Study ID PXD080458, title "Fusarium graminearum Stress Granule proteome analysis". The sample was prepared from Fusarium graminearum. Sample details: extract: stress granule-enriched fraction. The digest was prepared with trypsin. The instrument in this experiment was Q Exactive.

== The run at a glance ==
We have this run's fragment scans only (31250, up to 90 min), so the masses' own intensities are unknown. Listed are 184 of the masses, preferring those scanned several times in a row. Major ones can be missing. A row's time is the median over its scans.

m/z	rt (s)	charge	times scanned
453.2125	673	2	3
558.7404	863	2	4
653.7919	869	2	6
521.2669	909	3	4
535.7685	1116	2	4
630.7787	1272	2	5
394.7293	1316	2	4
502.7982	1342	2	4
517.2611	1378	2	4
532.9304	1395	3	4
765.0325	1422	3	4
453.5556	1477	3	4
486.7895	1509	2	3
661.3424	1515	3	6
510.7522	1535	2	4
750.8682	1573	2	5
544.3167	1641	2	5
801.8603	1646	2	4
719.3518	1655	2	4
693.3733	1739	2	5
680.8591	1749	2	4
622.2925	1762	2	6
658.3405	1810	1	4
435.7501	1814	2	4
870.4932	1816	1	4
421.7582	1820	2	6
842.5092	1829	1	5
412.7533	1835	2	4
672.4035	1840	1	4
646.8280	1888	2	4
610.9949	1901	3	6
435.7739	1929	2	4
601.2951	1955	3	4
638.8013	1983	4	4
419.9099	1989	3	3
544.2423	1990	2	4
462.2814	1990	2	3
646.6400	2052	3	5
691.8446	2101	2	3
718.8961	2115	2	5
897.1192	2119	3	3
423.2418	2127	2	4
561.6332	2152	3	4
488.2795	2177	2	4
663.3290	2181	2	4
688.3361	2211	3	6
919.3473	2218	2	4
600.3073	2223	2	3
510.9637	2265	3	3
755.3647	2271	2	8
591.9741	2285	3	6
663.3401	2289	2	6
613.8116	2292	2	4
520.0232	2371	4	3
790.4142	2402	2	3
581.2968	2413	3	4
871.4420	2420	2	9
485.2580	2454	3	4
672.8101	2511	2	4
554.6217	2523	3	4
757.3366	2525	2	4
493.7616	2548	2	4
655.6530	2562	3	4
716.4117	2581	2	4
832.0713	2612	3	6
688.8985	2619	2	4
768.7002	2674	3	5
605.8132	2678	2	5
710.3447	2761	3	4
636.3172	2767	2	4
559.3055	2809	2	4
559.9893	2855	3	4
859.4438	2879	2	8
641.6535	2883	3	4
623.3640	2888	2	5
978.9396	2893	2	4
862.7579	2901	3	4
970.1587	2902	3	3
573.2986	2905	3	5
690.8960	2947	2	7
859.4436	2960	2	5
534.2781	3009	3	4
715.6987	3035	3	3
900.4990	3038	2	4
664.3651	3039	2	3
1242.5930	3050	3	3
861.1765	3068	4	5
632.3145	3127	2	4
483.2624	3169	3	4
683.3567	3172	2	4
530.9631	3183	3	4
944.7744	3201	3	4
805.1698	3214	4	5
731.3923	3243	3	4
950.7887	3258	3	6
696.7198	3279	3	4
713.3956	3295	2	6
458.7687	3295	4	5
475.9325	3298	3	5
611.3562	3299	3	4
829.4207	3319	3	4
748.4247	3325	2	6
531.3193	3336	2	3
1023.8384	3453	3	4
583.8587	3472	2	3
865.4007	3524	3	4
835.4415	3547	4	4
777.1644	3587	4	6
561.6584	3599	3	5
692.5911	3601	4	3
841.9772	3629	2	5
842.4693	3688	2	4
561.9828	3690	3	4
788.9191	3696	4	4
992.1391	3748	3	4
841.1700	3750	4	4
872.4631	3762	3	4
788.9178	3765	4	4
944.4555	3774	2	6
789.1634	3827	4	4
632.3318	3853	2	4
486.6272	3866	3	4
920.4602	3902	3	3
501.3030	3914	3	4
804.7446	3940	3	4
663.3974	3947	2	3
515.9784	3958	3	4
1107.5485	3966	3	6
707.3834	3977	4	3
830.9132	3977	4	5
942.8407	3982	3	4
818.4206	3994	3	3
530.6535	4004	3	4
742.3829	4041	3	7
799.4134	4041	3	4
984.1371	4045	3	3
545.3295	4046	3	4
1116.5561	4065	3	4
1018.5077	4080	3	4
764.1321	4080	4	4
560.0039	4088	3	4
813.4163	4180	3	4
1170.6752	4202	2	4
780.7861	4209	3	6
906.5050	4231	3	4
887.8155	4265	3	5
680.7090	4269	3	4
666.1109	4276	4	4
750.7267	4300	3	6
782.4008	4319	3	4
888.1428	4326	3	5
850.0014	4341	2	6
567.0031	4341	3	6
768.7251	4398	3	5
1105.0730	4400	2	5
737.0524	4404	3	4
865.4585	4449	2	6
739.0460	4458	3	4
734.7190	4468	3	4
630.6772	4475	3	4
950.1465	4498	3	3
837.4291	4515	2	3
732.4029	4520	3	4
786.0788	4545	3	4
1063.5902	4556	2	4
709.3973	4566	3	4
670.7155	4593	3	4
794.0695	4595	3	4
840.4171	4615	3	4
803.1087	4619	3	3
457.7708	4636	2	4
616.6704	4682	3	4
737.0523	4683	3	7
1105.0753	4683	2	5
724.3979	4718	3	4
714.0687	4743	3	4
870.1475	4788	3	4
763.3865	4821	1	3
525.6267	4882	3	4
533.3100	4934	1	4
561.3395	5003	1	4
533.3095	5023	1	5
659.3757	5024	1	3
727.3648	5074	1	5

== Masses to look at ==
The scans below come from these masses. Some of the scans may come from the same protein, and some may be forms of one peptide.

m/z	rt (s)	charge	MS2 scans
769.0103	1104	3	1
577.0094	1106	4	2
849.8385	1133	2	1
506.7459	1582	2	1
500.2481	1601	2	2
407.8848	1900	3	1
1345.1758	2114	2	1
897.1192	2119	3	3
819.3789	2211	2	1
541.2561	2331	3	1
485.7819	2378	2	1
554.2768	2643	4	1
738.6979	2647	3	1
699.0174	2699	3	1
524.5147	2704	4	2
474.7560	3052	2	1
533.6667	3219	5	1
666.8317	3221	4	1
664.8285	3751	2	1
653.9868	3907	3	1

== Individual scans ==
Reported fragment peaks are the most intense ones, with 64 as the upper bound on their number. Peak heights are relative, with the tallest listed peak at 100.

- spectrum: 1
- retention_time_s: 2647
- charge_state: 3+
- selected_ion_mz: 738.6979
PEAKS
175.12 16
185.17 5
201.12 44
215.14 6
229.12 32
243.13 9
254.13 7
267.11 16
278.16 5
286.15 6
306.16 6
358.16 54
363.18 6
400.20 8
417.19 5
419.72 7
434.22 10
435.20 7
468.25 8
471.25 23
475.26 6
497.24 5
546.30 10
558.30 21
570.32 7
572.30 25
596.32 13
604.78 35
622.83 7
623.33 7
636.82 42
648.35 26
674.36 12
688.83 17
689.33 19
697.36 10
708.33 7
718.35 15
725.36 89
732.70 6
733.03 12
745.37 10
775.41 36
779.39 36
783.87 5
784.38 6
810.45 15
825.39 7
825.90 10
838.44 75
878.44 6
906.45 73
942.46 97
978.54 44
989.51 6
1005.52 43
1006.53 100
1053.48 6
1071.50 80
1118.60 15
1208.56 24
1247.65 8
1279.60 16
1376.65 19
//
Peak labels:
m/z 175.12: y1 +R
m/z 434.22: y3 +MQ
m/z 648.35: y5 +TL
m/z 779.39: y6 +M
m/z 942.46: y7 +Y
m/z 1071.50: y8 +E
m/z 1208.56: y9 +H
m/z 604.78: y9^2
m/z 1279.60: y10 +A
m/z 1376.65: y11 +P
m/z 688.83: y11^2
m/z 745.37: y12^2 +L
m/z 400.20: b3 +NRE
m/z 497.24: b4 +P
m/z 596.32: b5 +V
m/z 725.36: b6 +E
m/z 363.18: b6^2
m/z 838.44: b7 +L
m/z 419.72: b7^2
m/z 468.25: b8^2 +P
m/z 1006.53: b9 +A
m/z 572.30: b10^2 +H
m/z 636.82: b11^2 +E
m/z 718.35: b12^2 +Y
m/z 783.87: b13^2 +M
m/z 286.15: y2-NH3
m/z 417.19: y3-NH3
m/z 1053.48: y8-H2O
m/z 254.13: b2-NH3
m/z 708.33: b6-NH3
m/z 989.51: b9-NH3
m/z 825.39: b14-H2O^2
m/z 697.36: a6
m/z 810.45: a7
m/z 978.54: a9
m/z 732.70: prec-H2O^3
m/z 733.03: prec-NH3^3
m/z 215.14: int TL
m/z 243.13: int EL
m/z 267.11: int HE
m/z 306.16: int PAH
m/z 435.20: int PAHE
m/z 689.33: y11^2 iso1
m/z 784.38: b13^2 iso1
m/z 825.90: b14-H2O^2 iso1
Matches:
* NREPVELPAHEYMTLMQR 0.99
Source protein: Maintenance of ploidy protein mob2 (FUG_LOCUS145535, A0A2H3FEI9, Gibberella zeae)
Another precursor seems to contribute: DIELVMTQANVSR [z=2] - b2 229.12, b3 358.16, b4 471.25, y4 475.26, y5 546.30, y6 674.36, y7 775.41, y8 906.45, y9 1005.52, y10 1118.60, y11 1247.65

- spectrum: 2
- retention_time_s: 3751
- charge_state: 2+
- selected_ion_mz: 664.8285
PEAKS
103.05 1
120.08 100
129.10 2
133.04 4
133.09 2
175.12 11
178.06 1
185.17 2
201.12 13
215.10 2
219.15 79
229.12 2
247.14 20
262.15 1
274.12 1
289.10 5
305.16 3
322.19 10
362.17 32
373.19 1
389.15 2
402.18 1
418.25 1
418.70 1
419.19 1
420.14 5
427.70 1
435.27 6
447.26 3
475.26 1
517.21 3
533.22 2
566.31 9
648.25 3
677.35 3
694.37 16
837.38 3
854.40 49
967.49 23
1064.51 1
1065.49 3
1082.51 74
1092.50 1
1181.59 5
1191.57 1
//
Peak labels:
m/z 175.12: y1 +R
m/z 322.19: y2 +F
m/z 435.27: y3 +I
m/z 566.31: y4 +M
m/z 694.37: y5 +Q
m/z 854.40: y6 +C(cam)
m/z 427.70: y6^2
m/z 967.49: y7 +I
m/z 1082.51: y8 +D
m/z 1181.59: y9 +V
m/z 247.14: b2 +FV
m/z 362.17: b3 +D
m/z 475.26: b4 +I
m/z 305.16: y2-NH3
m/z 418.25: y3-NH3
m/z 677.35: y5-NH3
m/z 837.38: y6-NH3
m/z 419.19: y6-NH3^2
m/z 1064.51: y8-H2O
m/z 1065.49: y8-NH3
m/z 219.15: a2
m/z 447.26: a4
m/z 201.12: int DI-CO
m/z 215.10: int VD
m/z 229.12: int DI
m/z 274.12: int IC(cam)
m/z 289.10: int C(cam)Q
m/z 373.19: int QMI
m/z 389.15: int DIC(cam)
m/z 402.18: int IC(cam)Q
m/z 420.14: int C(cam)QM
m/z 517.21: int DIC(cam)Q
m/z 533.22: int IC(cam)QM
m/z 120.08: Imm-F
m/z 133.04: Imm-C(cam)
Matches:
* FVDIC(cam)QMIFR 0.99
Source protein: Maintenance of ploidy protein mob2 (FUG_LOCUS145535, A0A2H3FEI9, Gibberella zeae)

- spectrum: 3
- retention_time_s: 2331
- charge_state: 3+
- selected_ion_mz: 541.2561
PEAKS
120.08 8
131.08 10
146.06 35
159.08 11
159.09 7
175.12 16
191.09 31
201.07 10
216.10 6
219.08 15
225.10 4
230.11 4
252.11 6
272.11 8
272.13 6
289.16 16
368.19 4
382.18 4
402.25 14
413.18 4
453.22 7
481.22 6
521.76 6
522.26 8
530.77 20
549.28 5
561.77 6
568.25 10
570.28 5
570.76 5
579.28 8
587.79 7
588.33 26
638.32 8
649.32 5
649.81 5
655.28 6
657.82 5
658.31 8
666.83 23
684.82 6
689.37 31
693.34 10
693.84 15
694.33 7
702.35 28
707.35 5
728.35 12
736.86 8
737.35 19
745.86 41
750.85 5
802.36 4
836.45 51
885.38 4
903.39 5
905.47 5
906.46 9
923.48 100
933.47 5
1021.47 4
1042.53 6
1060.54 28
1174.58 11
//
Peak labels:
m/z 175.12: y1 +R
m/z 289.16: y2 +N
m/z 402.25: y3 +L
m/z 588.33: y4 +W
m/z 689.37: y5 +T
m/z 836.45: y6 +F
m/z 923.48: y7 +S
m/z 1060.54: y8 +H
m/z 530.77: y8^2
m/z 1174.58: y9 +N
m/z 587.79: y9^2
m/z 638.32: y10^2 +T
m/z 666.83: y11^2 +G
m/z 702.35: y12^2 +A
m/z 745.86: y13^2 +S
m/z 219.08: b2 +MS
m/z 272.13: y2-NH3
m/z 905.47: y7-H2O
m/z 906.46: y7-NH3
m/z 1042.53: y8-H2O
m/z 521.76: y8-H2O^2
m/z 522.26: y8-NH3^2
m/z 579.28: y9-NH3^2
m/z 657.82: y11-H2O^2
m/z 658.31: y11-NH3^2
m/z 693.34: y12-H2O^2
m/z 693.84: y12-NH3^2
m/z 736.86: y13-H2O^2
m/z 737.35: y13-NH3^2
m/z 201.07: b2-H2O
m/z 272.11: b3-H2O
m/z 191.09: a2
m/z 131.08: int SA-CO
m/z 159.08: int SA
m/z 216.10: int TN
m/z 225.10: int HS
m/z 230.11: int AGT
m/z 252.11: int NH
m/z 120.08: Imm-F
m/z 159.09: Imm-W
Matches:
* MSAGTNHSFTWLNR 0.99
Source protein: Maintenance of ploidy protein mob2 (FUG_LOCUS145535, A0A2H3FEI9, Gibberella zeae)

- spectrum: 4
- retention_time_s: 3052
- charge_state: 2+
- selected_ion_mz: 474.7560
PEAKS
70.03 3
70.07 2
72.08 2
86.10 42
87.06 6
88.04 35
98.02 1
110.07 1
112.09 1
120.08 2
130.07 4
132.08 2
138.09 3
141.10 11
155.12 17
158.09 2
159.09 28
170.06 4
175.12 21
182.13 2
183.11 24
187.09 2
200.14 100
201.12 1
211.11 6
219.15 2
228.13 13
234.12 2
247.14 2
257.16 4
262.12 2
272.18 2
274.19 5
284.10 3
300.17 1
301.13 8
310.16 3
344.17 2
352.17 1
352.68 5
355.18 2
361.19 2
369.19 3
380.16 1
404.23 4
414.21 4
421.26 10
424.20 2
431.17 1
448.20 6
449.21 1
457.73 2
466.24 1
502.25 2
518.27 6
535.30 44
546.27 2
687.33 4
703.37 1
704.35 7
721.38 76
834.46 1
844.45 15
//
Peak labels:
m/z 175.12: y1 +R
m/z 274.19: y2 +V
m/z 421.26: y3 +F
m/z 535.30: y4 +N
m/z 721.38: y5 +W
m/z 361.19: y5^2
m/z 834.46: y6 +L
m/z 228.13: b2 +NL
m/z 414.21: b3 +W
m/z 158.09: y1-NH3
m/z 257.16: y2-NH3
m/z 404.23: y3-NH3
m/z 518.27: y4-NH3
m/z 704.35: y5-NH3
m/z 352.68: y5-NH3^2
m/z 211.11: b2-NH3
m/z 87.06: a1
m/z 200.14: a2
m/z 466.24: prec-NH3^2
m/z 219.15: int FV-CO
m/z 234.12: int NF-CO
m/z 247.14: int FV
m/z 262.12: int NF
m/z 272.18: int LW-CO
m/z 300.17: int LW
m/z 301.13: int WN
m/z 448.20: int WNF
m/z 72.08: Imm-V
m/z 86.10: Imm-L/I
m/z 112.09: Imm-R-NH3
m/z 120.08: Imm-F
m/z 159.09: Imm-W
Matches:
* NLWNFVR 0.99
Source protein: Maintenance of ploidy protein mob2 (FUG_LOCUS145535, A0A2H3FEI9, Gibberella zeae)

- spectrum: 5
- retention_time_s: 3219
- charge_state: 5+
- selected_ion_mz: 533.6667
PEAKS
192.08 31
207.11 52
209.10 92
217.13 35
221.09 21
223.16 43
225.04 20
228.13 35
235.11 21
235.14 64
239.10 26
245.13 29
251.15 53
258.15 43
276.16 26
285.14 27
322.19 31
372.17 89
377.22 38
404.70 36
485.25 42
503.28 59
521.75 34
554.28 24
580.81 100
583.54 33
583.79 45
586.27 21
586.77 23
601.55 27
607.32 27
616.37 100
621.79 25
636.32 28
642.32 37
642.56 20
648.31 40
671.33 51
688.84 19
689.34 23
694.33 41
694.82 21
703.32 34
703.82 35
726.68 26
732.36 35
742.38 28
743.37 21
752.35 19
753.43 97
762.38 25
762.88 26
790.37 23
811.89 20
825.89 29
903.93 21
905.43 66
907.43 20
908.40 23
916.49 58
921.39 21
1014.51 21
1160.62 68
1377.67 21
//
Peak labels:
m/z 276.16: y2 +EK
m/z 503.28: y4 +NL
m/z 616.37: y5 +L
m/z 753.43: y6 +H
m/z 377.22: y6^2
m/z 916.49: y7 +Y
m/z 1160.62: y9 +PF
m/z 580.81: y9^2
m/z 688.84: y11^2 +SE
m/z 762.38: y12^2 +F
m/z 554.28: y13^3 +H
m/z 258.15: y2-H2O
m/z 636.32: y10-H2O^2
m/z 245.13: b2-H2O
m/z 235.14: a2
m/z 322.19: int AHL
m/z 372.17: int YAH
m/z 485.25: int YAHL
m/z 689.34: y11^2 iso1
m/z 762.88: y12^2 iso1
Matches:
* VYAHLYWAHFSEPFYHLNLEK 0.99
Source protein: Maintenance of ploidy protein mob2 (FUG_LOCUS145535, A0A2H3FEI9, Gibberella zeae)

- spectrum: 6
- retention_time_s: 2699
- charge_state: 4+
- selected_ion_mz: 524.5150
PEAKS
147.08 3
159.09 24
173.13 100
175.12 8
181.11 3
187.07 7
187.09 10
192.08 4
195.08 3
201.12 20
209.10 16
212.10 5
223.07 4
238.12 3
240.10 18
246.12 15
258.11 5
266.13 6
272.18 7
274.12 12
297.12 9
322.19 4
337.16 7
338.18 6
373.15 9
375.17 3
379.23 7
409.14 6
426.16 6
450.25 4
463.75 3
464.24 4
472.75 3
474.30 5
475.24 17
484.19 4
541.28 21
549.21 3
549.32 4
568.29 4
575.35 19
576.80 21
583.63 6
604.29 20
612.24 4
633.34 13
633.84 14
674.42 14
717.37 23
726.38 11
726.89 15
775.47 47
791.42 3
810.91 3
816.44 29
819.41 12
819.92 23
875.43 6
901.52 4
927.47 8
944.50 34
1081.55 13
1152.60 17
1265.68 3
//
Peak labels:
m/z 175.12: y1 +R
m/z 338.18: y2 +Y
m/z 475.24: y3 +H
m/z 238.12: y3^2
m/z 604.29: y4 +E
m/z 717.37: y5 +I
m/z 816.44: y6 +V
m/z 944.50: y7 +Q
m/z 472.75: y7^2
m/z 1081.55: y8 +H
m/z 541.28: y8^2
m/z 1152.60: y9 +A
m/z 576.80: y9^2
m/z 1265.68: y10 +I
m/z 633.34: y10^2
m/z 726.38: y11^2 +W
m/z 819.41: y13^2 +GE
m/z 201.12: b2 +TV
m/z 810.91: b14^2
m/z 927.47: y7-NH3
m/z 463.75: y7-H2O^2
m/z 464.24: y7-NH3^2
m/z 568.29: y9-NH3^2
m/z 173.13: a2
m/z 181.11: int AH-CO
m/z 187.07: int GE
m/z 209.10: int AH
m/z 240.10: int EQ-H2O
m/z 258.11: int EQ
m/z 266.13: int HQ
m/z 322.19: int IAH
m/z 337.16: int AHQ
m/z 373.15: int GEW
m/z 450.25: int IAHQ
m/z 159.09: Imm-W
m/z 633.84: y10^2 iso1
m/z 726.89: y11^2 iso1
m/z 819.92: y13^2 iso1
Matches:
* TVEQGEWIAHQVIEHYR 0.99
Source protein: Maintenance of ploidy protein mob2 (FUG_LOCUS145535, A0A2H3FEI9, Gibberella zeae)
Another precursor seems to contribute: SWTVTSVIR [z=2] - b2 274.12, b3 375.17, y4 474.30, y5 575.35, y6 674.42, y7 775.47

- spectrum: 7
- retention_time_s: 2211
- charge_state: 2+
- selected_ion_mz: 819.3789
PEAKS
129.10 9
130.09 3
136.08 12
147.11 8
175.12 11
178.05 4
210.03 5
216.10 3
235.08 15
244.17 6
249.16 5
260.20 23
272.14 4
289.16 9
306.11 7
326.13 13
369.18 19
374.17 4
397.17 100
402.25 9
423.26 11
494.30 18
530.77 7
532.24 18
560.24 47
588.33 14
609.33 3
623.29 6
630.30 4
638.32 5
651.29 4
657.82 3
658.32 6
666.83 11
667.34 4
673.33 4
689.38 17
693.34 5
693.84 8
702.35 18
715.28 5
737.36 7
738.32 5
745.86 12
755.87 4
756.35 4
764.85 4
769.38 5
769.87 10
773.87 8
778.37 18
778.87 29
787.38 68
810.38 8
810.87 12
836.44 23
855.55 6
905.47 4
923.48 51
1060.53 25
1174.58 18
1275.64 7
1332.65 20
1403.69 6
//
Compared with scan 3, the neutral mass is about 16.00 Da heavier. The peaks in common include scan 3's y7, y8, y8^2, y9, y10^2, y11^2, y12^2 and y13^2. Shifted by that mass: that scan's b2 to 235.08.
Peak labels:
m/z 175.12: y1 +R
m/z 289.16: y2 +N
m/z 402.25: y3 +L
m/z 588.33: y4 +W
m/z 689.38: y5 +T
m/z 836.44: y6 +F
m/z 923.48: y7 +S
m/z 1060.53: y8 +H
m/z 530.77: y8^2
m/z 1174.58: y9 +N
m/z 1275.64: y10 +T
m/z 638.32: y10^2
m/z 1332.65: y11 +G
m/z 666.83: y11^2
m/z 1403.69: y12 +A
m/z 702.35: y12^2
m/z 745.86: y13^2 +S
m/z 235.08: b2 +M(ox)S
m/z 306.11: b3 +A
m/z 715.28: b7
m/z 272.14: y2-NH3
m/z 905.47: y7-H2O
m/z 657.82: y11-H2O^2
m/z 658.32: y11-NH3^2
m/z 693.34: y12-H2O^2
m/z 693.84: y12-NH3^2
m/z 737.36: y13-NH3^2
m/z 651.29: b7-CH4SO
m/z 738.32: b8-CH4SO
m/z 787.38: prec-CH4SO^2
m/z 810.38: prec-H2O^2
m/z 810.87: prec-NH3^2
m/z 216.10: int TN
Matches:
* M(ox)SAGTNHSFTWLNR 0.99
Source protein: Maintenance of ploidy protein mob2 (FUG_LOCUS145535, A0A2H3FEI9, Gibberella zeae)

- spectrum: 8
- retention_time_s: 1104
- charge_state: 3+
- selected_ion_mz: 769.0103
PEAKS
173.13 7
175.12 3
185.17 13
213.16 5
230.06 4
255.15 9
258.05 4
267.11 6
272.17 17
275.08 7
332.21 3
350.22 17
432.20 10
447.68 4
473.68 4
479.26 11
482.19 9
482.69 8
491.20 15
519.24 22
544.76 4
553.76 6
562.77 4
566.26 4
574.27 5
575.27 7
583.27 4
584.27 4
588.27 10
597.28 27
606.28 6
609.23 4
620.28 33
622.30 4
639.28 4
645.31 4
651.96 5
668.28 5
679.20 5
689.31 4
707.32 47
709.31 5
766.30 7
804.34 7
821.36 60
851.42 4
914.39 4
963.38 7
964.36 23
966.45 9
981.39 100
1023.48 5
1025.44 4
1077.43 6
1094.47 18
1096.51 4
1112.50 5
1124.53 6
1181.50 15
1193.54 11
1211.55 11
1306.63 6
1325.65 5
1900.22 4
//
Peak labels:
m/z 175.12: y1 +R
m/z 272.17: y2 +P
m/z 432.20: y3 +C(cam)
m/z 519.24: y4 +S
m/z 620.28: y5 +T
m/z 707.32: y6 +S
m/z 821.36: y7 +N
m/z 981.39: y8 +C(cam)
m/z 491.20: y8^2
m/z 1094.47: y9 +I
m/z 1181.50: y10 +S
m/z 213.16: b2 +VL
m/z 350.22: b3 +H
m/z 479.26: b4 +E
m/z 966.45: b8
m/z 1023.48: b9 +G
m/z 1124.53: b10 +T
m/z 562.77: b10^2
m/z 1211.55: b11 +S
m/z 606.28: b11^2
m/z 255.15: y2-NH3
m/z 689.31: y6-H2O
m/z 963.38: y8-H2O
m/z 964.36: y8-NH3
m/z 482.19: y8-H2O^2
m/z 482.69: y8-NH3^2
m/z 1077.43: y9-NH3
m/z 332.21: b3-H2O
m/z 553.76: b10-H2O^2
m/z 1193.54: b11-H2O
m/z 597.28: b11-H2O^2
m/z 1306.63: b12-H2O
m/z 185.17: a2
m/z 267.11: int HE
m/z 275.08: int C(cam)N
Matches:
* VLHEKEDDGTSIC(cam)NSTSC(cam)PR 0.99
Source protein: Maintenance of ploidy protein mob2 (FUG_LOCUS145535, A0A2H3FEI9, Gibberella zeae)

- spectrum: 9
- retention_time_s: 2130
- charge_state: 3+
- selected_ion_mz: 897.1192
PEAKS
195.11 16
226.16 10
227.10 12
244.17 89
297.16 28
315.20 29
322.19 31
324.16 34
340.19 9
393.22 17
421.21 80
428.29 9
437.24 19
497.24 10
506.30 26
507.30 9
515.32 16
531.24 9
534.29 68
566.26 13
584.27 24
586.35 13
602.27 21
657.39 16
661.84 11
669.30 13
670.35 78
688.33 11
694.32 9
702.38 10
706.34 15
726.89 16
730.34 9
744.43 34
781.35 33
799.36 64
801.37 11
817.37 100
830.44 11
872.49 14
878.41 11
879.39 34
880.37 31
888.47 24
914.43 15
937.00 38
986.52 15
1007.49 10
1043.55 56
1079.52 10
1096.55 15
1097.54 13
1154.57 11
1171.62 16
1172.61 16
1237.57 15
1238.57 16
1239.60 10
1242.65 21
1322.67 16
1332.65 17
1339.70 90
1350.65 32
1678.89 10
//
Peak labels:
m/z 244.17: y2 +PK
m/z 315.20: y3 +A
m/z 428.29: y4 +L
m/z 515.32: y5 +S
m/z 586.35: y6 +A
m/z 657.39: y7 +A
m/z 744.43: y8 +S
m/z 872.49: y9 +Q
m/z 986.52: y10 +N
m/z 1043.55: y11 +G
m/z 1171.62: y12 +Q
m/z 1242.65: y13 +A
m/z 1339.70: y14 +P
m/z 670.35: y14^2
m/z 726.89: y15^2 +L
m/z 1678.89: y17 +PE
m/z 888.47: y18^2 +P
m/z 937.00: y19^2 +P
m/z 531.24: b6
m/z 602.27: b7 +A
m/z 817.37: b9 +SQ
m/z 914.43: b10 +P
m/z 1237.57: b13 +PPE
m/z 1350.65: b14 +L
m/z 226.16: y2-H2O
m/z 1154.57: y12-NH3
m/z 1322.67: y14-NH3
m/z 661.84: y14-NH3^2
m/z 584.27: b7-H2O
m/z 799.36: b9-H2O
m/z 1332.65: b14-H2O
m/z 195.11: int PP
m/z 227.10: int PE
m/z 297.16: int PAQ
m/z 324.16: int PPE
m/z 340.19: int PEL
m/z 421.21: int PPPE
m/z 437.24: int PPEL
m/z 534.29: int PPPEL
m/z 1238.57: b13 iso1
Matches:
* SPTGSTASQPPPELPAQGNQSAASLAPK 0.99
Source protein: Maintenance of ploidy protein mob2 (FUG_LOCUS145535, A0A2H3FEI9, Gibberella zeae)

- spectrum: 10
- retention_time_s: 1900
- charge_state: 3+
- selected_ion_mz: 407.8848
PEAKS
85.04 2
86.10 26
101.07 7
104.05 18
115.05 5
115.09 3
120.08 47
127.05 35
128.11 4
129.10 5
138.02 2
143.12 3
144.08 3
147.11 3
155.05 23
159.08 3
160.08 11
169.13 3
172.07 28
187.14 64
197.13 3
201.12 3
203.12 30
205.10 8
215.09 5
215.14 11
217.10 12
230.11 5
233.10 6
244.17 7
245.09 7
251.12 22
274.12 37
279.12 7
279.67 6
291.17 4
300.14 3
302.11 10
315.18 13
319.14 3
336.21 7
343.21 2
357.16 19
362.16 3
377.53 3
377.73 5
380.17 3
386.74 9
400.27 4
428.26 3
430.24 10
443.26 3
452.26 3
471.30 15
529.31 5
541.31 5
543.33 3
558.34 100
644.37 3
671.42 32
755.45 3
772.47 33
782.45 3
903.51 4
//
Peak labels:
m/z 147.11: y1 +K
m/z 244.17: y2 +P
m/z 400.27: y3 +R
m/z 471.30: y4 +A
m/z 558.34: y5 +S
m/z 279.67: y5^2
m/z 671.42: y6 +L
m/z 336.21: y6^2
m/z 772.47: y7 +T
m/z 386.74: y7^2
m/z 903.51: y8 +M
m/z 452.26: y8^2
m/z 172.07: b2 +GN
m/z 319.14: b3 +F
m/z 129.10: y1-H2O
m/z 541.31: y5-NH3
m/z 755.45: y7-NH3
m/z 377.73: y7-H2O^2
m/z 443.26: y8-H2O^2
m/z 155.05: b2-NH3
m/z 302.11: b3-NH3
m/z 144.08: a2
m/z 159.08: int SA
m/z 187.14: int TL-CO
m/z 197.13: int TL-H2O
m/z 201.12: int LS
m/z 205.10: int MT-CO
m/z 215.09: int MT-H2O
m/z 215.14: int TL
m/z 233.10: int MT
m/z 251.12: int FM-CO
m/z 279.12: int FM
m/z 315.18: int SAR
m/z 362.16: int FMT-H2O
m/z 380.17: int FMT
m/z 428.26: int LSAR
m/z 86.10: Imm-L/I
m/z 104.05: Imm-M
m/z 120.08: Imm-F
Matches:
* GNFMTLSARPK 0.99
Source protein: Maintenance of ploidy protein mob2 (FUG_LOCUS145535, A0A2H3FEI9, Gibberella zeae)

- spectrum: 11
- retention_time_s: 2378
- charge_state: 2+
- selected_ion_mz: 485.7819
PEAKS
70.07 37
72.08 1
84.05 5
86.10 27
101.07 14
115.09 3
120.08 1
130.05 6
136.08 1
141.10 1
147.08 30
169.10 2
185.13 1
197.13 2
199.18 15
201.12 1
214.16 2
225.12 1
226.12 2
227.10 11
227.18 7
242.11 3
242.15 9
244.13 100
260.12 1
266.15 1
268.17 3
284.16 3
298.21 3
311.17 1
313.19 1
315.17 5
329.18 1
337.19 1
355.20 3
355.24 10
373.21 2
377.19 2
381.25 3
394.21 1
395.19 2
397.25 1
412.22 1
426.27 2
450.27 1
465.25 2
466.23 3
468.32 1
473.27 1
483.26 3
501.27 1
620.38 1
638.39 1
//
Peak labels:
m/z 147.08: y1 +Q
m/z 244.13: y2 +P
m/z 315.17: y3 +A
m/z 227.18: b2 +LL
m/z 355.24: b3 +Q
m/z 468.32: b4 +L
m/z 130.05: y1-NH3
m/z 226.12: y2-H2O
m/z 227.10: y2-NH3
m/z 638.39: b6-H2O
m/z 199.18: a2
m/z 141.10: int AP-CO
m/z 169.10: int AP
m/z 201.12: int LS
m/z 214.16: int LQ-CO
m/z 242.11: int STA-H2O
m/z 242.15: int LQ
m/z 260.12: int STA
m/z 311.17: int QLS-H2O
m/z 329.18: int QLS
m/z 373.21: int LSTA
m/z 70.07: Imm-P
m/z 84.05: Imm-Q-NH3
m/z 86.10: Imm-L/I
m/z 101.07: Imm-Q
Matches:
* LLQLSTAPQ 0.99
Source protein: Maintenance of ploidy protein mob2 (FUG_LOCUS145535, A0A2H3FEI9, Gibberella zeae)

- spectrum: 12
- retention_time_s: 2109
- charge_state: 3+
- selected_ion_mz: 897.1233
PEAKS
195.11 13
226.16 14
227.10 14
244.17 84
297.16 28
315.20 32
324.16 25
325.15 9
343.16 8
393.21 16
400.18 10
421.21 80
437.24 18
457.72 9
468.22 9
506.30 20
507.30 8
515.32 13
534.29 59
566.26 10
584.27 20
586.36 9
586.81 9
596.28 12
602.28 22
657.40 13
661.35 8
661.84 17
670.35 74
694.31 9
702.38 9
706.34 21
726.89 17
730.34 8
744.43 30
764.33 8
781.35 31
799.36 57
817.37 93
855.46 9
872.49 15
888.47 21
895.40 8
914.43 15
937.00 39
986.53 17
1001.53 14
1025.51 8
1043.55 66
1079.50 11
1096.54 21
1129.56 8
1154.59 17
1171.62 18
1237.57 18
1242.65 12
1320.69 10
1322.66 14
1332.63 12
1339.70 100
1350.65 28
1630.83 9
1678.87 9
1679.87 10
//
Same precursor as scan 9 and at about the same time. Shared peaks include scan 9's y12, y13, y14, y14^2, y15^2, y17, y18^2 and y19^2.
Peak labels:
m/z 244.17: y2 +PK
m/z 315.20: y3 +A
m/z 515.32: y5 +SL
m/z 586.36: y6 +A
m/z 657.40: y7 +A
m/z 744.43: y8 +S
m/z 872.49: y9 +Q
m/z 986.53: y10 +N
m/z 1043.55: y11 +G
m/z 1171.62: y12 +Q
m/z 1242.65: y13 +A
m/z 1339.70: y14 +P
m/z 670.35: y14^2
m/z 726.89: y15^2 +L
m/z 1678.87: y17 +PE
m/z 888.47: y18^2 +P
m/z 937.00: y19^2 +P
m/z 343.16: b4
m/z 602.28: b7 +STA
m/z 817.37: b9 +SQ
m/z 914.43: b10 +P
m/z 1237.57: b13 +PPE
m/z 1350.65: b14 +L
m/z 226.16: y2-H2O
m/z 855.46: y9-NH3
m/z 1154.59: y12-NH3
m/z 1322.66: y14-NH3
m/z 661.35: y14-H2O^2
m/z 661.84: y14-NH3^2
m/z 325.15: b4-H2O
m/z 584.27: b7-H2O
m/z 799.36: b9-H2O
m/z 195.11: int PP
m/z 227.10: int PE
m/z 297.16: int PAQ
m/z 324.16: int PPE
m/z 421.21: int PPPE
m/z 437.24: int PPEL
m/z 468.22: int PAQGN
m/z 534.29: int PPPEL
m/z 596.28: int PAQGNQ
m/z 1679.87: y17 iso1
Matches:
* SPTGSTASQPPPELPAQGNQSAASLAPK 0.99
Source protein: Maintenance of ploidy protein mob2 (FUG_LOCUS145535, A0A2H3FEI9, Gibberella zeae)

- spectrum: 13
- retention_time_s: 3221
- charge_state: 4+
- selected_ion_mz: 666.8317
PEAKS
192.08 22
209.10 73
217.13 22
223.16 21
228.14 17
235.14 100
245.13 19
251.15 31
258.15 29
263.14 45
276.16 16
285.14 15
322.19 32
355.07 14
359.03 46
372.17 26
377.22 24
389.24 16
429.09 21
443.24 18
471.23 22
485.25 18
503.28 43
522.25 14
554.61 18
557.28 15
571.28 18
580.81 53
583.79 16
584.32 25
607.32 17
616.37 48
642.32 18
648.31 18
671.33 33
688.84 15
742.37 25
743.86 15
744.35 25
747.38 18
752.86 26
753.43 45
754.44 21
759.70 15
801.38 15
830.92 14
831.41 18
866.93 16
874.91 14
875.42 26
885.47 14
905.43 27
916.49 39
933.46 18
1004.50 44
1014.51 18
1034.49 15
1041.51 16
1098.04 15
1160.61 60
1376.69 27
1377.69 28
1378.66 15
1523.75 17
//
Same neutral mass as scan 5, at another charge and at about the same time. Recurring here: that scan's y4, y5, y6, y6^2, y7, y9, y9^2 and y11^2.
Peak labels:
m/z 276.16: y2 +EK
m/z 389.24: y3 +L
m/z 503.28: y4 +N
m/z 616.37: y5 +L
m/z 753.43: y6 +H
m/z 377.22: y6^2
m/z 916.49: y7 +Y
m/z 1160.61: y9 +PF
m/z 580.81: y9^2
m/z 1376.69: y11 +SE
m/z 688.84: y11^2
m/z 1523.75: y12 +F
m/z 830.92: y13^2 +H
m/z 263.14: b2 +VY
m/z 471.23: b4 +AH
m/z 584.32: b5 +L
m/z 747.38: b6 +Y
m/z 933.46: b7 +W
m/z 1004.50: b8 +A
m/z 571.28: b9^2 +H
m/z 752.86: b12^2 +FSE
m/z 801.38: b13^2 +P
m/z 874.91: b14^2 +F
m/z 258.15: y2-H2O
m/z 245.13: b2-H2O
m/z 743.86: b12-H2O^2
m/z 235.14: a2
m/z 443.24: a4
m/z 209.10: int AH
m/z 223.16: int HL-CO
m/z 228.14: int LN
m/z 251.15: int HL
m/z 285.14: int HF
m/z 322.19: int AHL
m/z 372.17: int YAH
m/z 485.25: int YAHL
m/z 831.41: y13^2 iso1
m/z 1377.69: y11 iso1
Matches:
* VYAHLYWAHFSEPFYHLNLEK 0.99
Source protein: Maintenance of ploidy protein mob2 (FUG_LOCUS145535, A0A2H3FEI9, Gibberella zeae)

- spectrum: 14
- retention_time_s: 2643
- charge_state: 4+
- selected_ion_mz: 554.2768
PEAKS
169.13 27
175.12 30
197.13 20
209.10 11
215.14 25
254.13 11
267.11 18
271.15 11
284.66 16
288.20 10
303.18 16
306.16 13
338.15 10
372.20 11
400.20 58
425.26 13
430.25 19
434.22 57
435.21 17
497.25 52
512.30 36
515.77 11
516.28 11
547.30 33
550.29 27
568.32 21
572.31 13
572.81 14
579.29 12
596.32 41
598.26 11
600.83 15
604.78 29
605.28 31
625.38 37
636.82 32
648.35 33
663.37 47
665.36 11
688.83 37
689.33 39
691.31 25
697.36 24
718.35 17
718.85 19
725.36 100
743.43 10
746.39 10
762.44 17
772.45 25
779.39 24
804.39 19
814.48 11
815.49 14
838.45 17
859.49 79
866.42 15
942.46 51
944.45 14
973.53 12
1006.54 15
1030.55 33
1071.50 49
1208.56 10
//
Same neutral mass as scan 1, in a different charge state and at about the same time. Shared peaks include scan 1's y3, y5, y6, y7, y8, y9, y9^2 and y11^2.
Peak labels:
m/z 175.12: y1 +R
m/z 303.18: y2 +Q
m/z 434.22: y3 +M
m/z 547.30: y4 +L
m/z 648.35: y5 +T
m/z 779.39: y6 +M
m/z 942.46: y7 +Y
m/z 1071.50: y8 +E
m/z 1208.56: y9 +H
m/z 604.78: y9^2
m/z 688.83: y11^2 +PA
m/z 271.15: b2 +NR
m/z 400.20: b3 +E
m/z 497.25: b4 +P
m/z 596.32: b5 +V
m/z 725.36: b6 +E
m/z 838.45: b7 +L
m/z 1006.54: b9 +PA
m/z 636.82: b11^2 +HE
m/z 718.35: b12^2 +Y
m/z 254.13: b2-NH3
m/z 579.29: b5-NH3
m/z 372.20: a3
m/z 568.32: a5
m/z 697.36: a6
m/z 169.13: int PV-CO
m/z 197.13: int PV
m/z 209.10: int AH
m/z 215.14: int TL
m/z 267.11: int HE
m/z 306.16: int PAH
m/z 338.15: int AHE
m/z 605.28: y9^2 iso1
m/z 689.33: y11^2 iso1
m/z 718.85: b12^2 iso1
Matches:
* NREPVELPAHEYMTLMQR 0.99
Source protein: Maintenance of ploidy protein mob2 (FUG_LOCUS145535, A0A2H3FEI9, Gibberella zeae)

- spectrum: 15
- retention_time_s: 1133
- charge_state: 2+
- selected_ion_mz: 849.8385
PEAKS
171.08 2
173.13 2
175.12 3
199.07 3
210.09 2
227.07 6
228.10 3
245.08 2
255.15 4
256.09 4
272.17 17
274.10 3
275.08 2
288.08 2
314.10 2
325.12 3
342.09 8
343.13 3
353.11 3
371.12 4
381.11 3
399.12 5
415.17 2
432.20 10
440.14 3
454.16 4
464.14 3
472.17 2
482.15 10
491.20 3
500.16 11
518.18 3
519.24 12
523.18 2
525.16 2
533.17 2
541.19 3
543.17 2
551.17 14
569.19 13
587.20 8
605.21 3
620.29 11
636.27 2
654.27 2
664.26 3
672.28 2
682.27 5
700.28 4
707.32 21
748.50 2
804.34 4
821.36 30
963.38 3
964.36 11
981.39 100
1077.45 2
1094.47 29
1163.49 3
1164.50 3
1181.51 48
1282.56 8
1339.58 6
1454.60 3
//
Against scan 8, the neutral mass is about 606.35 Da lighter. Recurring here: that scan's y4, y5, y6, y7, y8, y8^2, y9 and y10. Shifted by that mass: that scan's b10 to 518.18 (b5 here), b11 to 605.21 (b6 here).
Peak labels:
m/z 175.12: y1 +R
m/z 272.17: y2 +P
m/z 432.20: y3 +C(cam)
m/z 519.24: y4 +S
m/z 620.29: y5 +T
m/z 707.32: y6 +S
m/z 821.36: y7 +N
m/z 981.39: y8 +C(cam)
m/z 491.20: y8^2
m/z 1094.47: y9 +I
m/z 1181.51: y10 +S
m/z 1282.56: y11 +T
m/z 1339.58: y12 +G
m/z 1454.60: y13 +D
m/z 245.08: b2 +ED
m/z 518.18: b5 +DGT
m/z 605.21: b6 +S
m/z 255.15: y2-NH3
m/z 415.17: y3-NH3
m/z 804.34: y7-NH3
m/z 963.38: y8-H2O
m/z 964.36: y8-NH3
m/z 1077.45: y9-NH3
m/z 1163.49: y10-H2O
m/z 227.07: b2-H2O
m/z 342.09: b3-H2O
m/z 399.12: b4-H2O
m/z 500.16: b5-H2O
m/z 587.20: b6-H2O
m/z 700.28: b7-H2O
m/z 256.09: int DGT-H2O
m/z 274.10: int DGT
m/z 275.08: int C(cam)N
m/z 288.08: int DDG
m/z 1164.50: y10-H2O iso1
Matches:
* EDDGTSIC(cam)NSTSC(cam)PR 0.99
Source protein: Maintenance of ploidy protein mob2 (FUG_LOCUS145535, A0A2H3FEI9, Gibberella zeae)

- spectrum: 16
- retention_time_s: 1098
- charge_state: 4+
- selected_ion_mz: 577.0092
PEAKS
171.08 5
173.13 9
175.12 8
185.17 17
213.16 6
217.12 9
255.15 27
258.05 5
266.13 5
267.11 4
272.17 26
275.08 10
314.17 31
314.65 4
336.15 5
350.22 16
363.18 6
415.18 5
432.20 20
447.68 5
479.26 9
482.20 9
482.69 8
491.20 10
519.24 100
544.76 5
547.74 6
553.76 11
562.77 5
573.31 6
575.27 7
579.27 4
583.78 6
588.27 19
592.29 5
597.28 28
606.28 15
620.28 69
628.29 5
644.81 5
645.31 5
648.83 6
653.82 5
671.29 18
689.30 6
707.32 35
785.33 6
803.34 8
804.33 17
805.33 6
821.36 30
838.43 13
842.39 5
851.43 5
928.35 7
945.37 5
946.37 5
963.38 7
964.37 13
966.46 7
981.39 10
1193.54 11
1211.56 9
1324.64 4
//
The same neutral mass as scan 8, at another charge and at about the same time. The peaks in common include that scan's y2, y3, y4, y5, y6, y7, y8 and y8^2.
Peak labels:
m/z 175.12: y1 +R
m/z 272.17: y2 +P
m/z 432.20: y3 +C(cam)
m/z 519.24: y4 +S
m/z 620.28: y5 +T
m/z 707.32: y6 +S
m/z 821.36: y7 +N
m/z 981.39: y8 +C(cam)
m/z 491.20: y8^2
m/z 547.74: y9^2 +I
m/z 213.16: b2 +VL
m/z 350.22: b3 +H
m/z 479.26: b4 +E
m/z 851.43: b7 +KED
m/z 966.46: b8 +D
m/z 562.77: b10^2 +GT
m/z 1211.56: b11 +S
m/z 606.28: b11^2
m/z 1324.64: b12 +I
m/z 255.15: y2-NH3
m/z 415.18: y3-NH3
m/z 689.30: y6-H2O
m/z 803.34: y7-H2O
m/z 804.33: y7-NH3
m/z 963.38: y8-H2O
m/z 964.37: y8-NH3
m/z 482.20: y8-H2O^2
m/z 482.69: y8-NH3^2
m/z 553.76: b10-H2O^2
m/z 1193.54: b11-H2O
m/z 597.28: b11-H2O^2
m/z 653.82: b12-H2O^2
m/z 185.17: a2
m/z 267.11: int HE
m/z 275.08: int C(cam)N
Matches:
* VLHEKEDDGTSIC(cam)NSTSC(cam)PR 0.99
Source protein: Maintenance of ploidy protein mob2 (FUG_LOCUS145535, A0A2H3FEI9, Gibberella zeae)

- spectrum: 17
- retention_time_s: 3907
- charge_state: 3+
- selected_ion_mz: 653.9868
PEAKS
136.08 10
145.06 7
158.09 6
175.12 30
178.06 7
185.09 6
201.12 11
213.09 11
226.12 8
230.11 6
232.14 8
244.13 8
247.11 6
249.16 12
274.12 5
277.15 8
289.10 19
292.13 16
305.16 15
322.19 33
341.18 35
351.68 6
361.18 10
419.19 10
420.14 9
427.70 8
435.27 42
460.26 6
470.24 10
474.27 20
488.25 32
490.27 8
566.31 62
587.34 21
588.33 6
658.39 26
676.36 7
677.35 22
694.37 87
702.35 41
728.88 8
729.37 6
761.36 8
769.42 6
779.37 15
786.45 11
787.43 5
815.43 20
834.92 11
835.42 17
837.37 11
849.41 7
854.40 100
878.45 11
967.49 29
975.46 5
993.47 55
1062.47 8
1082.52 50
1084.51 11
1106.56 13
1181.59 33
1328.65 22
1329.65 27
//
Compared with scan 2, the neutral mass is about 631.30 Da heavier. The peaks in common include that scan's y3, y4, y5, y6, y6^2, y7, y8 and y9. Moved by the same mass: scan 2's b2 to 878.45 (b8 here), b3 to 993.47 (b9 here), b4 to 1106.56 (b10 here).
Peak labels:
m/z 175.12: y1 +R
m/z 322.19: y2 +F
m/z 435.27: y3 +I
m/z 566.31: y4 +M
m/z 694.37: y5 +Q
m/z 854.40: y6 +C(cam)
m/z 427.70: y6^2
m/z 967.49: y7 +I
m/z 1082.52: y8 +D
m/z 1181.59: y9 +V
m/z 1328.65: y10 +F
m/z 728.88: y11^2 +K
m/z 834.92: y13^2 +PD
m/z 145.06: b2 +SG
m/z 292.13: b3 +F
m/z 779.37: b7
m/z 878.45: b8 +V
m/z 993.47: b9 +D
m/z 1106.56: b10 +I
m/z 158.09: y1-NH3
m/z 305.16: y2-NH3
m/z 677.35: y5-NH3
m/z 837.37: y6-NH3
m/z 419.19: y6-NH3^2
m/z 274.12: b3-H2O
m/z 761.36: b7-H2O
m/z 975.46: b9-H2O
m/z 185.09: int PD-CO
m/z 213.09: int PD
m/z 244.13: int DK
m/z 289.10: int C(cam)Q
m/z 341.18: int PDK
m/z 420.14: int C(cam)QM
m/z 488.25: int FPDK
m/z 490.27: int DKFV
m/z 702.35: int PDKFVD
m/z 835.42: y13^2 iso1
m/z 1329.65: y10 iso1
Matches:
* SGFPDKFVDIC(cam)QMIFR 0.99
Source protein: Maintenance of ploidy protein mob2 (FUG_LOCUS145535, A0A2H3FEI9, Gibberella zeae)

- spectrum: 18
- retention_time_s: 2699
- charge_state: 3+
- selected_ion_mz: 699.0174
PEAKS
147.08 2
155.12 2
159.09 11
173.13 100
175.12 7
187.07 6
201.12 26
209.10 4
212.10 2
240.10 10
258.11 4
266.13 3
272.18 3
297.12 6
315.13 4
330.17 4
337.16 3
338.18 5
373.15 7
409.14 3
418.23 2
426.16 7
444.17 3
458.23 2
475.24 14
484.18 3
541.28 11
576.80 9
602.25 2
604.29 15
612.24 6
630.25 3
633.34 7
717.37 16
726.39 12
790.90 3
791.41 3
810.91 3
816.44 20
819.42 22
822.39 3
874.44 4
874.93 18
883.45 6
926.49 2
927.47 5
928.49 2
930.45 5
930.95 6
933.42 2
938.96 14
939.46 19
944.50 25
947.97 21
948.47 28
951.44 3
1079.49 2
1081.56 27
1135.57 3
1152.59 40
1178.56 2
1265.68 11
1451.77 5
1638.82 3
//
The same neutral mass as scan 6, at another charge and at about the same time. The peaks in common include scan 6's y8, y8^2, y9, y9^2, y10, y10^2, y11^2 and y13^2.
Peak labels:
m/z 175.12: y1 +R
m/z 338.18: y2 +Y
m/z 475.24: y3 +H
m/z 604.29: y4 +E
m/z 717.37: y5 +I
m/z 816.44: y6 +V
m/z 944.50: y7 +Q
m/z 1081.56: y8 +H
m/z 541.28: y8^2
m/z 1152.59: y9 +A
m/z 576.80: y9^2
m/z 1265.68: y10 +I
m/z 633.34: y10^2
m/z 1451.77: y11 +W
m/z 726.39: y11^2
m/z 790.90: y12^2 +E
m/z 819.42: y13^2 +G
m/z 883.45: y14^2 +Q
m/z 947.97: y15^2 +E
m/z 201.12: b2 +TV
m/z 330.17: b3 +E
m/z 458.23: b4 +Q
m/z 810.91: b14^2
m/z 926.49: y7-H2O
m/z 927.47: y7-NH3
m/z 1135.57: y9-NH3
m/z 874.44: y14-H2O^2
m/z 874.93: y14-NH3^2
m/z 938.96: y15-H2O^2
m/z 939.46: y15-NH3^2
m/z 173.13: a2
m/z 187.07: int GE
m/z 209.10: int AH
m/z 240.10: int EQ-H2O
m/z 258.11: int EQ
m/z 266.13: int HQ
m/z 297.12: int EQG-H2O
m/z 315.13: int EQG
m/z 337.16: int AHQ
m/z 373.15: int GEW
m/z 444.17: int EQGE
m/z 159.09: Imm-W
m/z 791.41: y12^2 iso1
m/z 948.47: y15^2 iso1
Matches:
* TVEQGEWIAHQVIEHYR 0.99
Source protein: Maintenance of ploidy protein mob2 (FUG_LOCUS145535, A0A2H3FEI9, Gibberella zeae)

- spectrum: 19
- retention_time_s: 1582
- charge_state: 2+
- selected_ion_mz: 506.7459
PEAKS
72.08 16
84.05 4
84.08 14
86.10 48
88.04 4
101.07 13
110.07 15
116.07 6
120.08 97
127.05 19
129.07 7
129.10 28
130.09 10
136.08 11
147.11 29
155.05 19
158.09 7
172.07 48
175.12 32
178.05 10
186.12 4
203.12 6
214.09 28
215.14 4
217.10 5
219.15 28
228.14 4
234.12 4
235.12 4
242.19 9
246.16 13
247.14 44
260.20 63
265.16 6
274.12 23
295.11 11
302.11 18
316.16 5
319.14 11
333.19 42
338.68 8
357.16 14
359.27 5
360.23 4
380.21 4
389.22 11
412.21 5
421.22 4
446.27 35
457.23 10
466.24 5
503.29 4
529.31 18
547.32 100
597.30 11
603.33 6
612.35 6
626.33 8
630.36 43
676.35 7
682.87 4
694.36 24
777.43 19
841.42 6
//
Compared with scan 10, the neutral mass is about 209.16 Da lighter. Shared peaks include scan 10's b2 and b3. Shifted by that mass: that scan's y8 to 694.36 (y6 here).
Peak labels:
m/z 175.12: y1 +R
m/z 246.16: y2 +A
m/z 333.19: y3 +S
m/z 446.27: y4 +L
m/z 547.32: y5 +T
m/z 694.36: y6 +M(ox)
m/z 841.42: y7 +F
m/z 421.22: y7^2
m/z 172.07: b2 +GN
m/z 319.14: b3 +F
m/z 158.09: y1-NH3
m/z 316.16: y3-NH3
m/z 529.31: y5-H2O
m/z 265.16: y5-H2O^2
m/z 630.36: y6-CH4SO
m/z 676.35: y6-H2O
m/z 338.68: y6-H2O^2
m/z 777.43: y7-CH4SO
m/z 389.22: y7-CH4SO^2
m/z 412.21: y7-H2O^2
m/z 155.05: b2-NH3
m/z 302.11: b3-NH3
m/z 215.14: int TL
m/z 295.11: int FM(ox)
m/z 86.10: Imm-L/I
m/z 120.08: Imm-F
Matches:
* GNFM(ox)TLSAR 0.99
Source protein: Maintenance of ploidy protein mob2 (FUG_LOCUS145535, A0A2H3FEI9, Gibberella zeae)

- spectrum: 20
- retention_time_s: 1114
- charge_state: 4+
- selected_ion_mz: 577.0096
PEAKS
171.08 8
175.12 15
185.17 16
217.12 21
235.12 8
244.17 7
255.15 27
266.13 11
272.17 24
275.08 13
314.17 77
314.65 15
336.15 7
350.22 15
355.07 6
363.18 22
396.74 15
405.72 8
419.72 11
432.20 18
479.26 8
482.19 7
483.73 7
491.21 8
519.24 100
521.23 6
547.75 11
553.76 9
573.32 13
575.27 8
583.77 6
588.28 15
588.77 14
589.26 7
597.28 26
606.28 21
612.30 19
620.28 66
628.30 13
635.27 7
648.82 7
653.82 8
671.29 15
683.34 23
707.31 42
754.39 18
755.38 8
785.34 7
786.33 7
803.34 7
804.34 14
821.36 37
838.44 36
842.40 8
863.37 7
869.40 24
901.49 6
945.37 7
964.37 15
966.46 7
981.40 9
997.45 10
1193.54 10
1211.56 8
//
The same neutral mass as scan 8, in a different charge state and at about the same time. Recurring here: that scan's y1, y2, y3, y4, y5, y6, y7 and y8.
Peak labels:
m/z 175.12: y1 +R
m/z 272.17: y2 +P
m/z 432.20: y3 +C(cam)
m/z 519.24: y4 +S
m/z 620.28: y5 +T
m/z 707.31: y6 +S
m/z 821.36: y7 +N
m/z 981.40: y8 +C(cam)
m/z 350.22: b3 +VLH
m/z 479.26: b4 +E
m/z 966.46: b8
m/z 483.73: b8^2
m/z 1211.56: b11 +GTS
m/z 606.28: b11^2
m/z 255.15: y2-NH3
m/z 803.34: y7-H2O
m/z 804.34: y7-NH3
m/z 964.37: y8-NH3
m/z 482.19: y8-H2O^2
m/z 553.76: b10-H2O^2
m/z 1193.54: b11-H2O
m/z 597.28: b11-H2O^2
m/z 653.82: b12-H2O^2
m/z 185.17: a2
m/z 275.08: int C(cam)N
Matches:
* VLHEKEDDGTSIC(cam)NSTSC(cam)PR 0.99
Source protein: Maintenance of ploidy protein mob2 (FUG_LOCUS145535, A0A2H3FEI9, Gibberella zeae)

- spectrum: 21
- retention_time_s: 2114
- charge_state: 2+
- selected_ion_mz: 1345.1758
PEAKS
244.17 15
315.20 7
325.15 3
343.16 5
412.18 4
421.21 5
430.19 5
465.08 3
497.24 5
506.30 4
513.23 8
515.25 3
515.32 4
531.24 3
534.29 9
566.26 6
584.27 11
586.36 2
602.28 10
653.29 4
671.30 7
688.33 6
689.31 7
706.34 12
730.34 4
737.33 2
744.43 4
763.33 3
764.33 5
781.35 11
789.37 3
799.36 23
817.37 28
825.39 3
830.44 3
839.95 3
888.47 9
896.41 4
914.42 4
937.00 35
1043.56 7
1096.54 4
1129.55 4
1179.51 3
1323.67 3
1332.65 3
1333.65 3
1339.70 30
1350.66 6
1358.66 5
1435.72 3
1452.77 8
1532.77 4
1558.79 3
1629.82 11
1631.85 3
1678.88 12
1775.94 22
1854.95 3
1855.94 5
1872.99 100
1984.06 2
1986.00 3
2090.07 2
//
The same neutral mass as scan 9, at another charge and at about the same time. The peaks in common include that scan's y5, y6, y8, y11, y14, y17, y18^2 and y19^2.
Peak labels:
m/z 244.17: y2 +PK
m/z 315.20: y3 +A
m/z 515.32: y5 +SL
m/z 586.36: y6 +A
m/z 744.43: y8 +SA
m/z 1043.56: y11 +GNQ
m/z 1339.70: y14 +PAQ
m/z 1452.77: y15 +L
m/z 1678.88: y17 +PE
m/z 839.95: y17^2
m/z 1775.94: y18 +P
m/z 888.47: y18^2
m/z 1872.99: y19 +P
m/z 937.00: y19^2
m/z 343.16: b4
m/z 430.19: b5 +S
m/z 531.24: b6 +T
m/z 602.28: b7 +A
m/z 689.31: b8 +S
m/z 817.37: b9 +Q
m/z 914.42: b10 +P
m/z 1350.66: b14
m/z 1854.95: y19-H2O
m/z 1855.94: y19-NH3
m/z 325.15: b4-H2O
m/z 412.18: b5-H2O
m/z 513.23: b6-H2O
m/z 584.27: b7-H2O
m/z 671.30: b8-H2O
m/z 799.36: b9-H2O
m/z 896.41: b10-H2O
m/z 1332.65: b14-H2O
m/z 421.21: int PPPE
m/z 534.29: int PPPEL
m/z 1333.65: b14-H2O iso1
Matches:
* SPTGSTASQPPPELPAQGNQSAASLAPK 0.99
Source protein: Maintenance of ploidy protein mob2 (FUG_LOCUS145535, A0A2H3FEI9, Gibberella zeae)

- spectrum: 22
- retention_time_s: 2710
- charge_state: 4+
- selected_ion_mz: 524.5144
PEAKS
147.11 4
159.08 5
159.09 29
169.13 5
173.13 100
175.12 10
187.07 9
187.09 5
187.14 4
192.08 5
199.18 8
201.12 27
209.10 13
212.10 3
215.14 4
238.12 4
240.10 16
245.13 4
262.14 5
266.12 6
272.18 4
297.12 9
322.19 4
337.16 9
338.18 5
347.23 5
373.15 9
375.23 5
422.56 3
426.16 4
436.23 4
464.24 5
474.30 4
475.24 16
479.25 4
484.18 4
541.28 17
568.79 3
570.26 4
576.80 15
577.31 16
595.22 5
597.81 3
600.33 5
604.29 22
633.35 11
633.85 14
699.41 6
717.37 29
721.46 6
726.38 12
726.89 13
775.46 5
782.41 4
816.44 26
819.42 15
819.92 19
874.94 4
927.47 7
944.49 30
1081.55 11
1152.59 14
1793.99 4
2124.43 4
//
Same neutral mass as scan 18, in a different charge state and at about the same time. Recurring here: scan 18's y7, y8, y8^2, y9, y9^2, y10^2, y11^2 and y13^2.
Peak labels:
m/z 175.12: y1 +R
m/z 338.18: y2 +Y
m/z 475.24: y3 +H
m/z 238.12: y3^2
m/z 604.29: y4 +E
m/z 717.37: y5 +I
m/z 816.44: y6 +V
m/z 944.49: y7 +Q
m/z 1081.55: y8 +H
m/z 541.28: y8^2
m/z 1152.59: y9 +A
m/z 576.80: y9^2
m/z 633.35: y10^2 +I
m/z 422.56: y10^3
m/z 726.38: y11^2 +W
m/z 819.42: y13^2 +GE
m/z 201.12: b2 +TV
m/z 927.47: y7-NH3
m/z 464.24: y7-NH3^2
m/z 874.94: y14-NH3^2
m/z 173.13: a2
m/z 187.07: int GE
m/z 209.10: int AH
m/z 266.12: int HQ
m/z 322.19: int IAH
m/z 337.16: int AHQ
m/z 373.15: int GEW
m/z 436.23: int AHQV
m/z 159.09: Imm-W
m/z 577.31: y9^2 iso1
m/z 633.85: y10^2 iso1
m/z 726.89: y11^2 iso1
m/z 819.92: y13^2 iso1
Matches:
* TVEQGEWIAHQVIEHYR 0.99
Source protein: Maintenance of ploidy protein mob2 (FUG_LOCUS145535, A0A2H3FEI9, Gibberella zeae)

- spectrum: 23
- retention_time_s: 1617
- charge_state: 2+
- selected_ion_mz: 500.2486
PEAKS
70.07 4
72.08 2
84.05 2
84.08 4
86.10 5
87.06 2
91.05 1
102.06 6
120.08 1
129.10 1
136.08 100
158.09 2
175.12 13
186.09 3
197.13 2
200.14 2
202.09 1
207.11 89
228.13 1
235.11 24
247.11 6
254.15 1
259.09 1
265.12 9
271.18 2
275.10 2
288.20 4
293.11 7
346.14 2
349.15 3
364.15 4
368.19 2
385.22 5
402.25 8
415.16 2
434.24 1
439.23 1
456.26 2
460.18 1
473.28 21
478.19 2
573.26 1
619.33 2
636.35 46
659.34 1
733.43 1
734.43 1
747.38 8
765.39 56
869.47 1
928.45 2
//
Peak labels:
m/z 175.12: y1 +R
m/z 288.20: y2 +I
m/z 402.25: y3 +N
m/z 473.28: y4 +A
m/z 636.35: y5 +Y
m/z 765.39: y6 +E
m/z 928.45: y7 +Y
m/z 235.11: b2 +AY
m/z 364.15: b3 +E
m/z 158.09: y1-NH3
m/z 271.18: y2-NH3
m/z 385.22: y3-NH3
m/z 456.26: y4-NH3
m/z 619.33: y5-NH3
m/z 747.38: y6-H2O
m/z 346.14: b3-H2O
m/z 207.11: a2
m/z 186.09: int AN
m/z 200.14: int NI-CO
m/z 228.13: int NI
m/z 265.12: int YE-CO
m/z 275.10: int YE-H2O
m/z 293.11: int YE
m/z 349.15: int YAN
m/z 478.19: int EYAN
m/z 84.05: Imm-E-H2O
m/z 86.10: Imm-L/I
m/z 87.06: Imm-N
m/z 102.06: Imm-E
m/z 136.08: Imm-Y
Matches:
* AYEYANIR 0.99
Source protein: Maintenance of ploidy protein mob2 (FUG_LOCUS145535, A0A2H3FEI9, Gibberella zeae)

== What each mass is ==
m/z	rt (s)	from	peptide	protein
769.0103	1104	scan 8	VLHEKEDDGTSIC(cam)NSTSC(cam)PR	Maintenance of ploidy protein mob2 (A0A2H3FEI9)
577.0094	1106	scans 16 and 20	VLHEKEDDGTSIC(cam)NSTSC(cam)PR	Maintenance of ploidy protein mob2 (A0A2H3FEI9)
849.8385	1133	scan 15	EDDGTSIC(cam)NSTSC(cam)PR	Maintenance of ploidy protein mob2 (A0A2H3FEI9)
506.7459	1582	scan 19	GNFM(ox)TLSAR	Maintenance of ploidy protein mob2 (A0A2H3FEI9)
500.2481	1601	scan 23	AYEYANIR	Maintenance of ploidy protein mob2 (A0A2H3FEI9)
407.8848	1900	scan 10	GNFMTLSARPK	Maintenance of ploidy protein mob2 (A0A2H3FEI9)
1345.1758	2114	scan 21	SPTGSTASQPPPELPAQGNQSAASLAPK	Maintenance of ploidy protein mob2 (A0A2H3FEI9)
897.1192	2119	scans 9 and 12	SPTGSTASQPPPELPAQGNQSAASLAPK	Maintenance of ploidy protein mob2 (A0A2H3FEI9)
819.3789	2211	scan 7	M(ox)SAGTNHSFTWLNR	Maintenance of ploidy protein mob2 (A0A2H3FEI9)
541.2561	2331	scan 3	MSAGTNHSFTWLNR	Maintenance of ploidy protein mob2 (A0A2H3FEI9)
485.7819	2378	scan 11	LLQLSTAPQ	Maintenance of ploidy protein mob2 (A0A2H3FEI9)
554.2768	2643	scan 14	NREPVELPAHEYMTLMQR	Maintenance of ploidy protein mob2 (A0A2H3FEI9)
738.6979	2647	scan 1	NREPVELPAHEYMTLMQR	Maintenance of ploidy protein mob2 (A0A2H3FEI9)
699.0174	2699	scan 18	TVEQGEWIAHQVIEHYR	Maintenance of ploidy protein mob2 (A0A2H3FEI9)
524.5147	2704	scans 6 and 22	TVEQGEWIAHQVIEHYR	Maintenance of ploidy protein mob2 (A0A2H3FEI9)
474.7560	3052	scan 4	NLWNFVR	Maintenance of ploidy protein mob2 (A0A2H3FEI9)
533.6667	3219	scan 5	VYAHLYWAHFSEPFYHLNLEK	Maintenance of ploidy protein mob2 (A0A2H3FEI9)
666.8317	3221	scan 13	VYAHLYWAHFSEPFYHLNLEK	Maintenance of ploidy protein mob2 (A0A2H3FEI9)
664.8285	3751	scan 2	FVDIC(cam)QMIFR	Maintenance of ploidy protein mob2 (A0A2H3FEI9)
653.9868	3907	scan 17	SGFPDKFVDIC(cam)QMIFR	Maintenance of ploidy protein mob2 (A0A2H3FEI9)

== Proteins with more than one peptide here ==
- Scans 1, 2, 3, 4, 5, 6, 7, 8, 9, 10, 11, 12, 13, 14, 15, 16, 17, 18, 19, 20, 21, 22 and 23: 14 peptides of Maintenance of ploidy protein mob2 (FUG_LOCUS145535, A0A2H3FEI9, Gibberella zeae). These scans cover residues 26-53, 106-192, 240-255, 260-280, 326-333 and 338-346 of its 346 residues.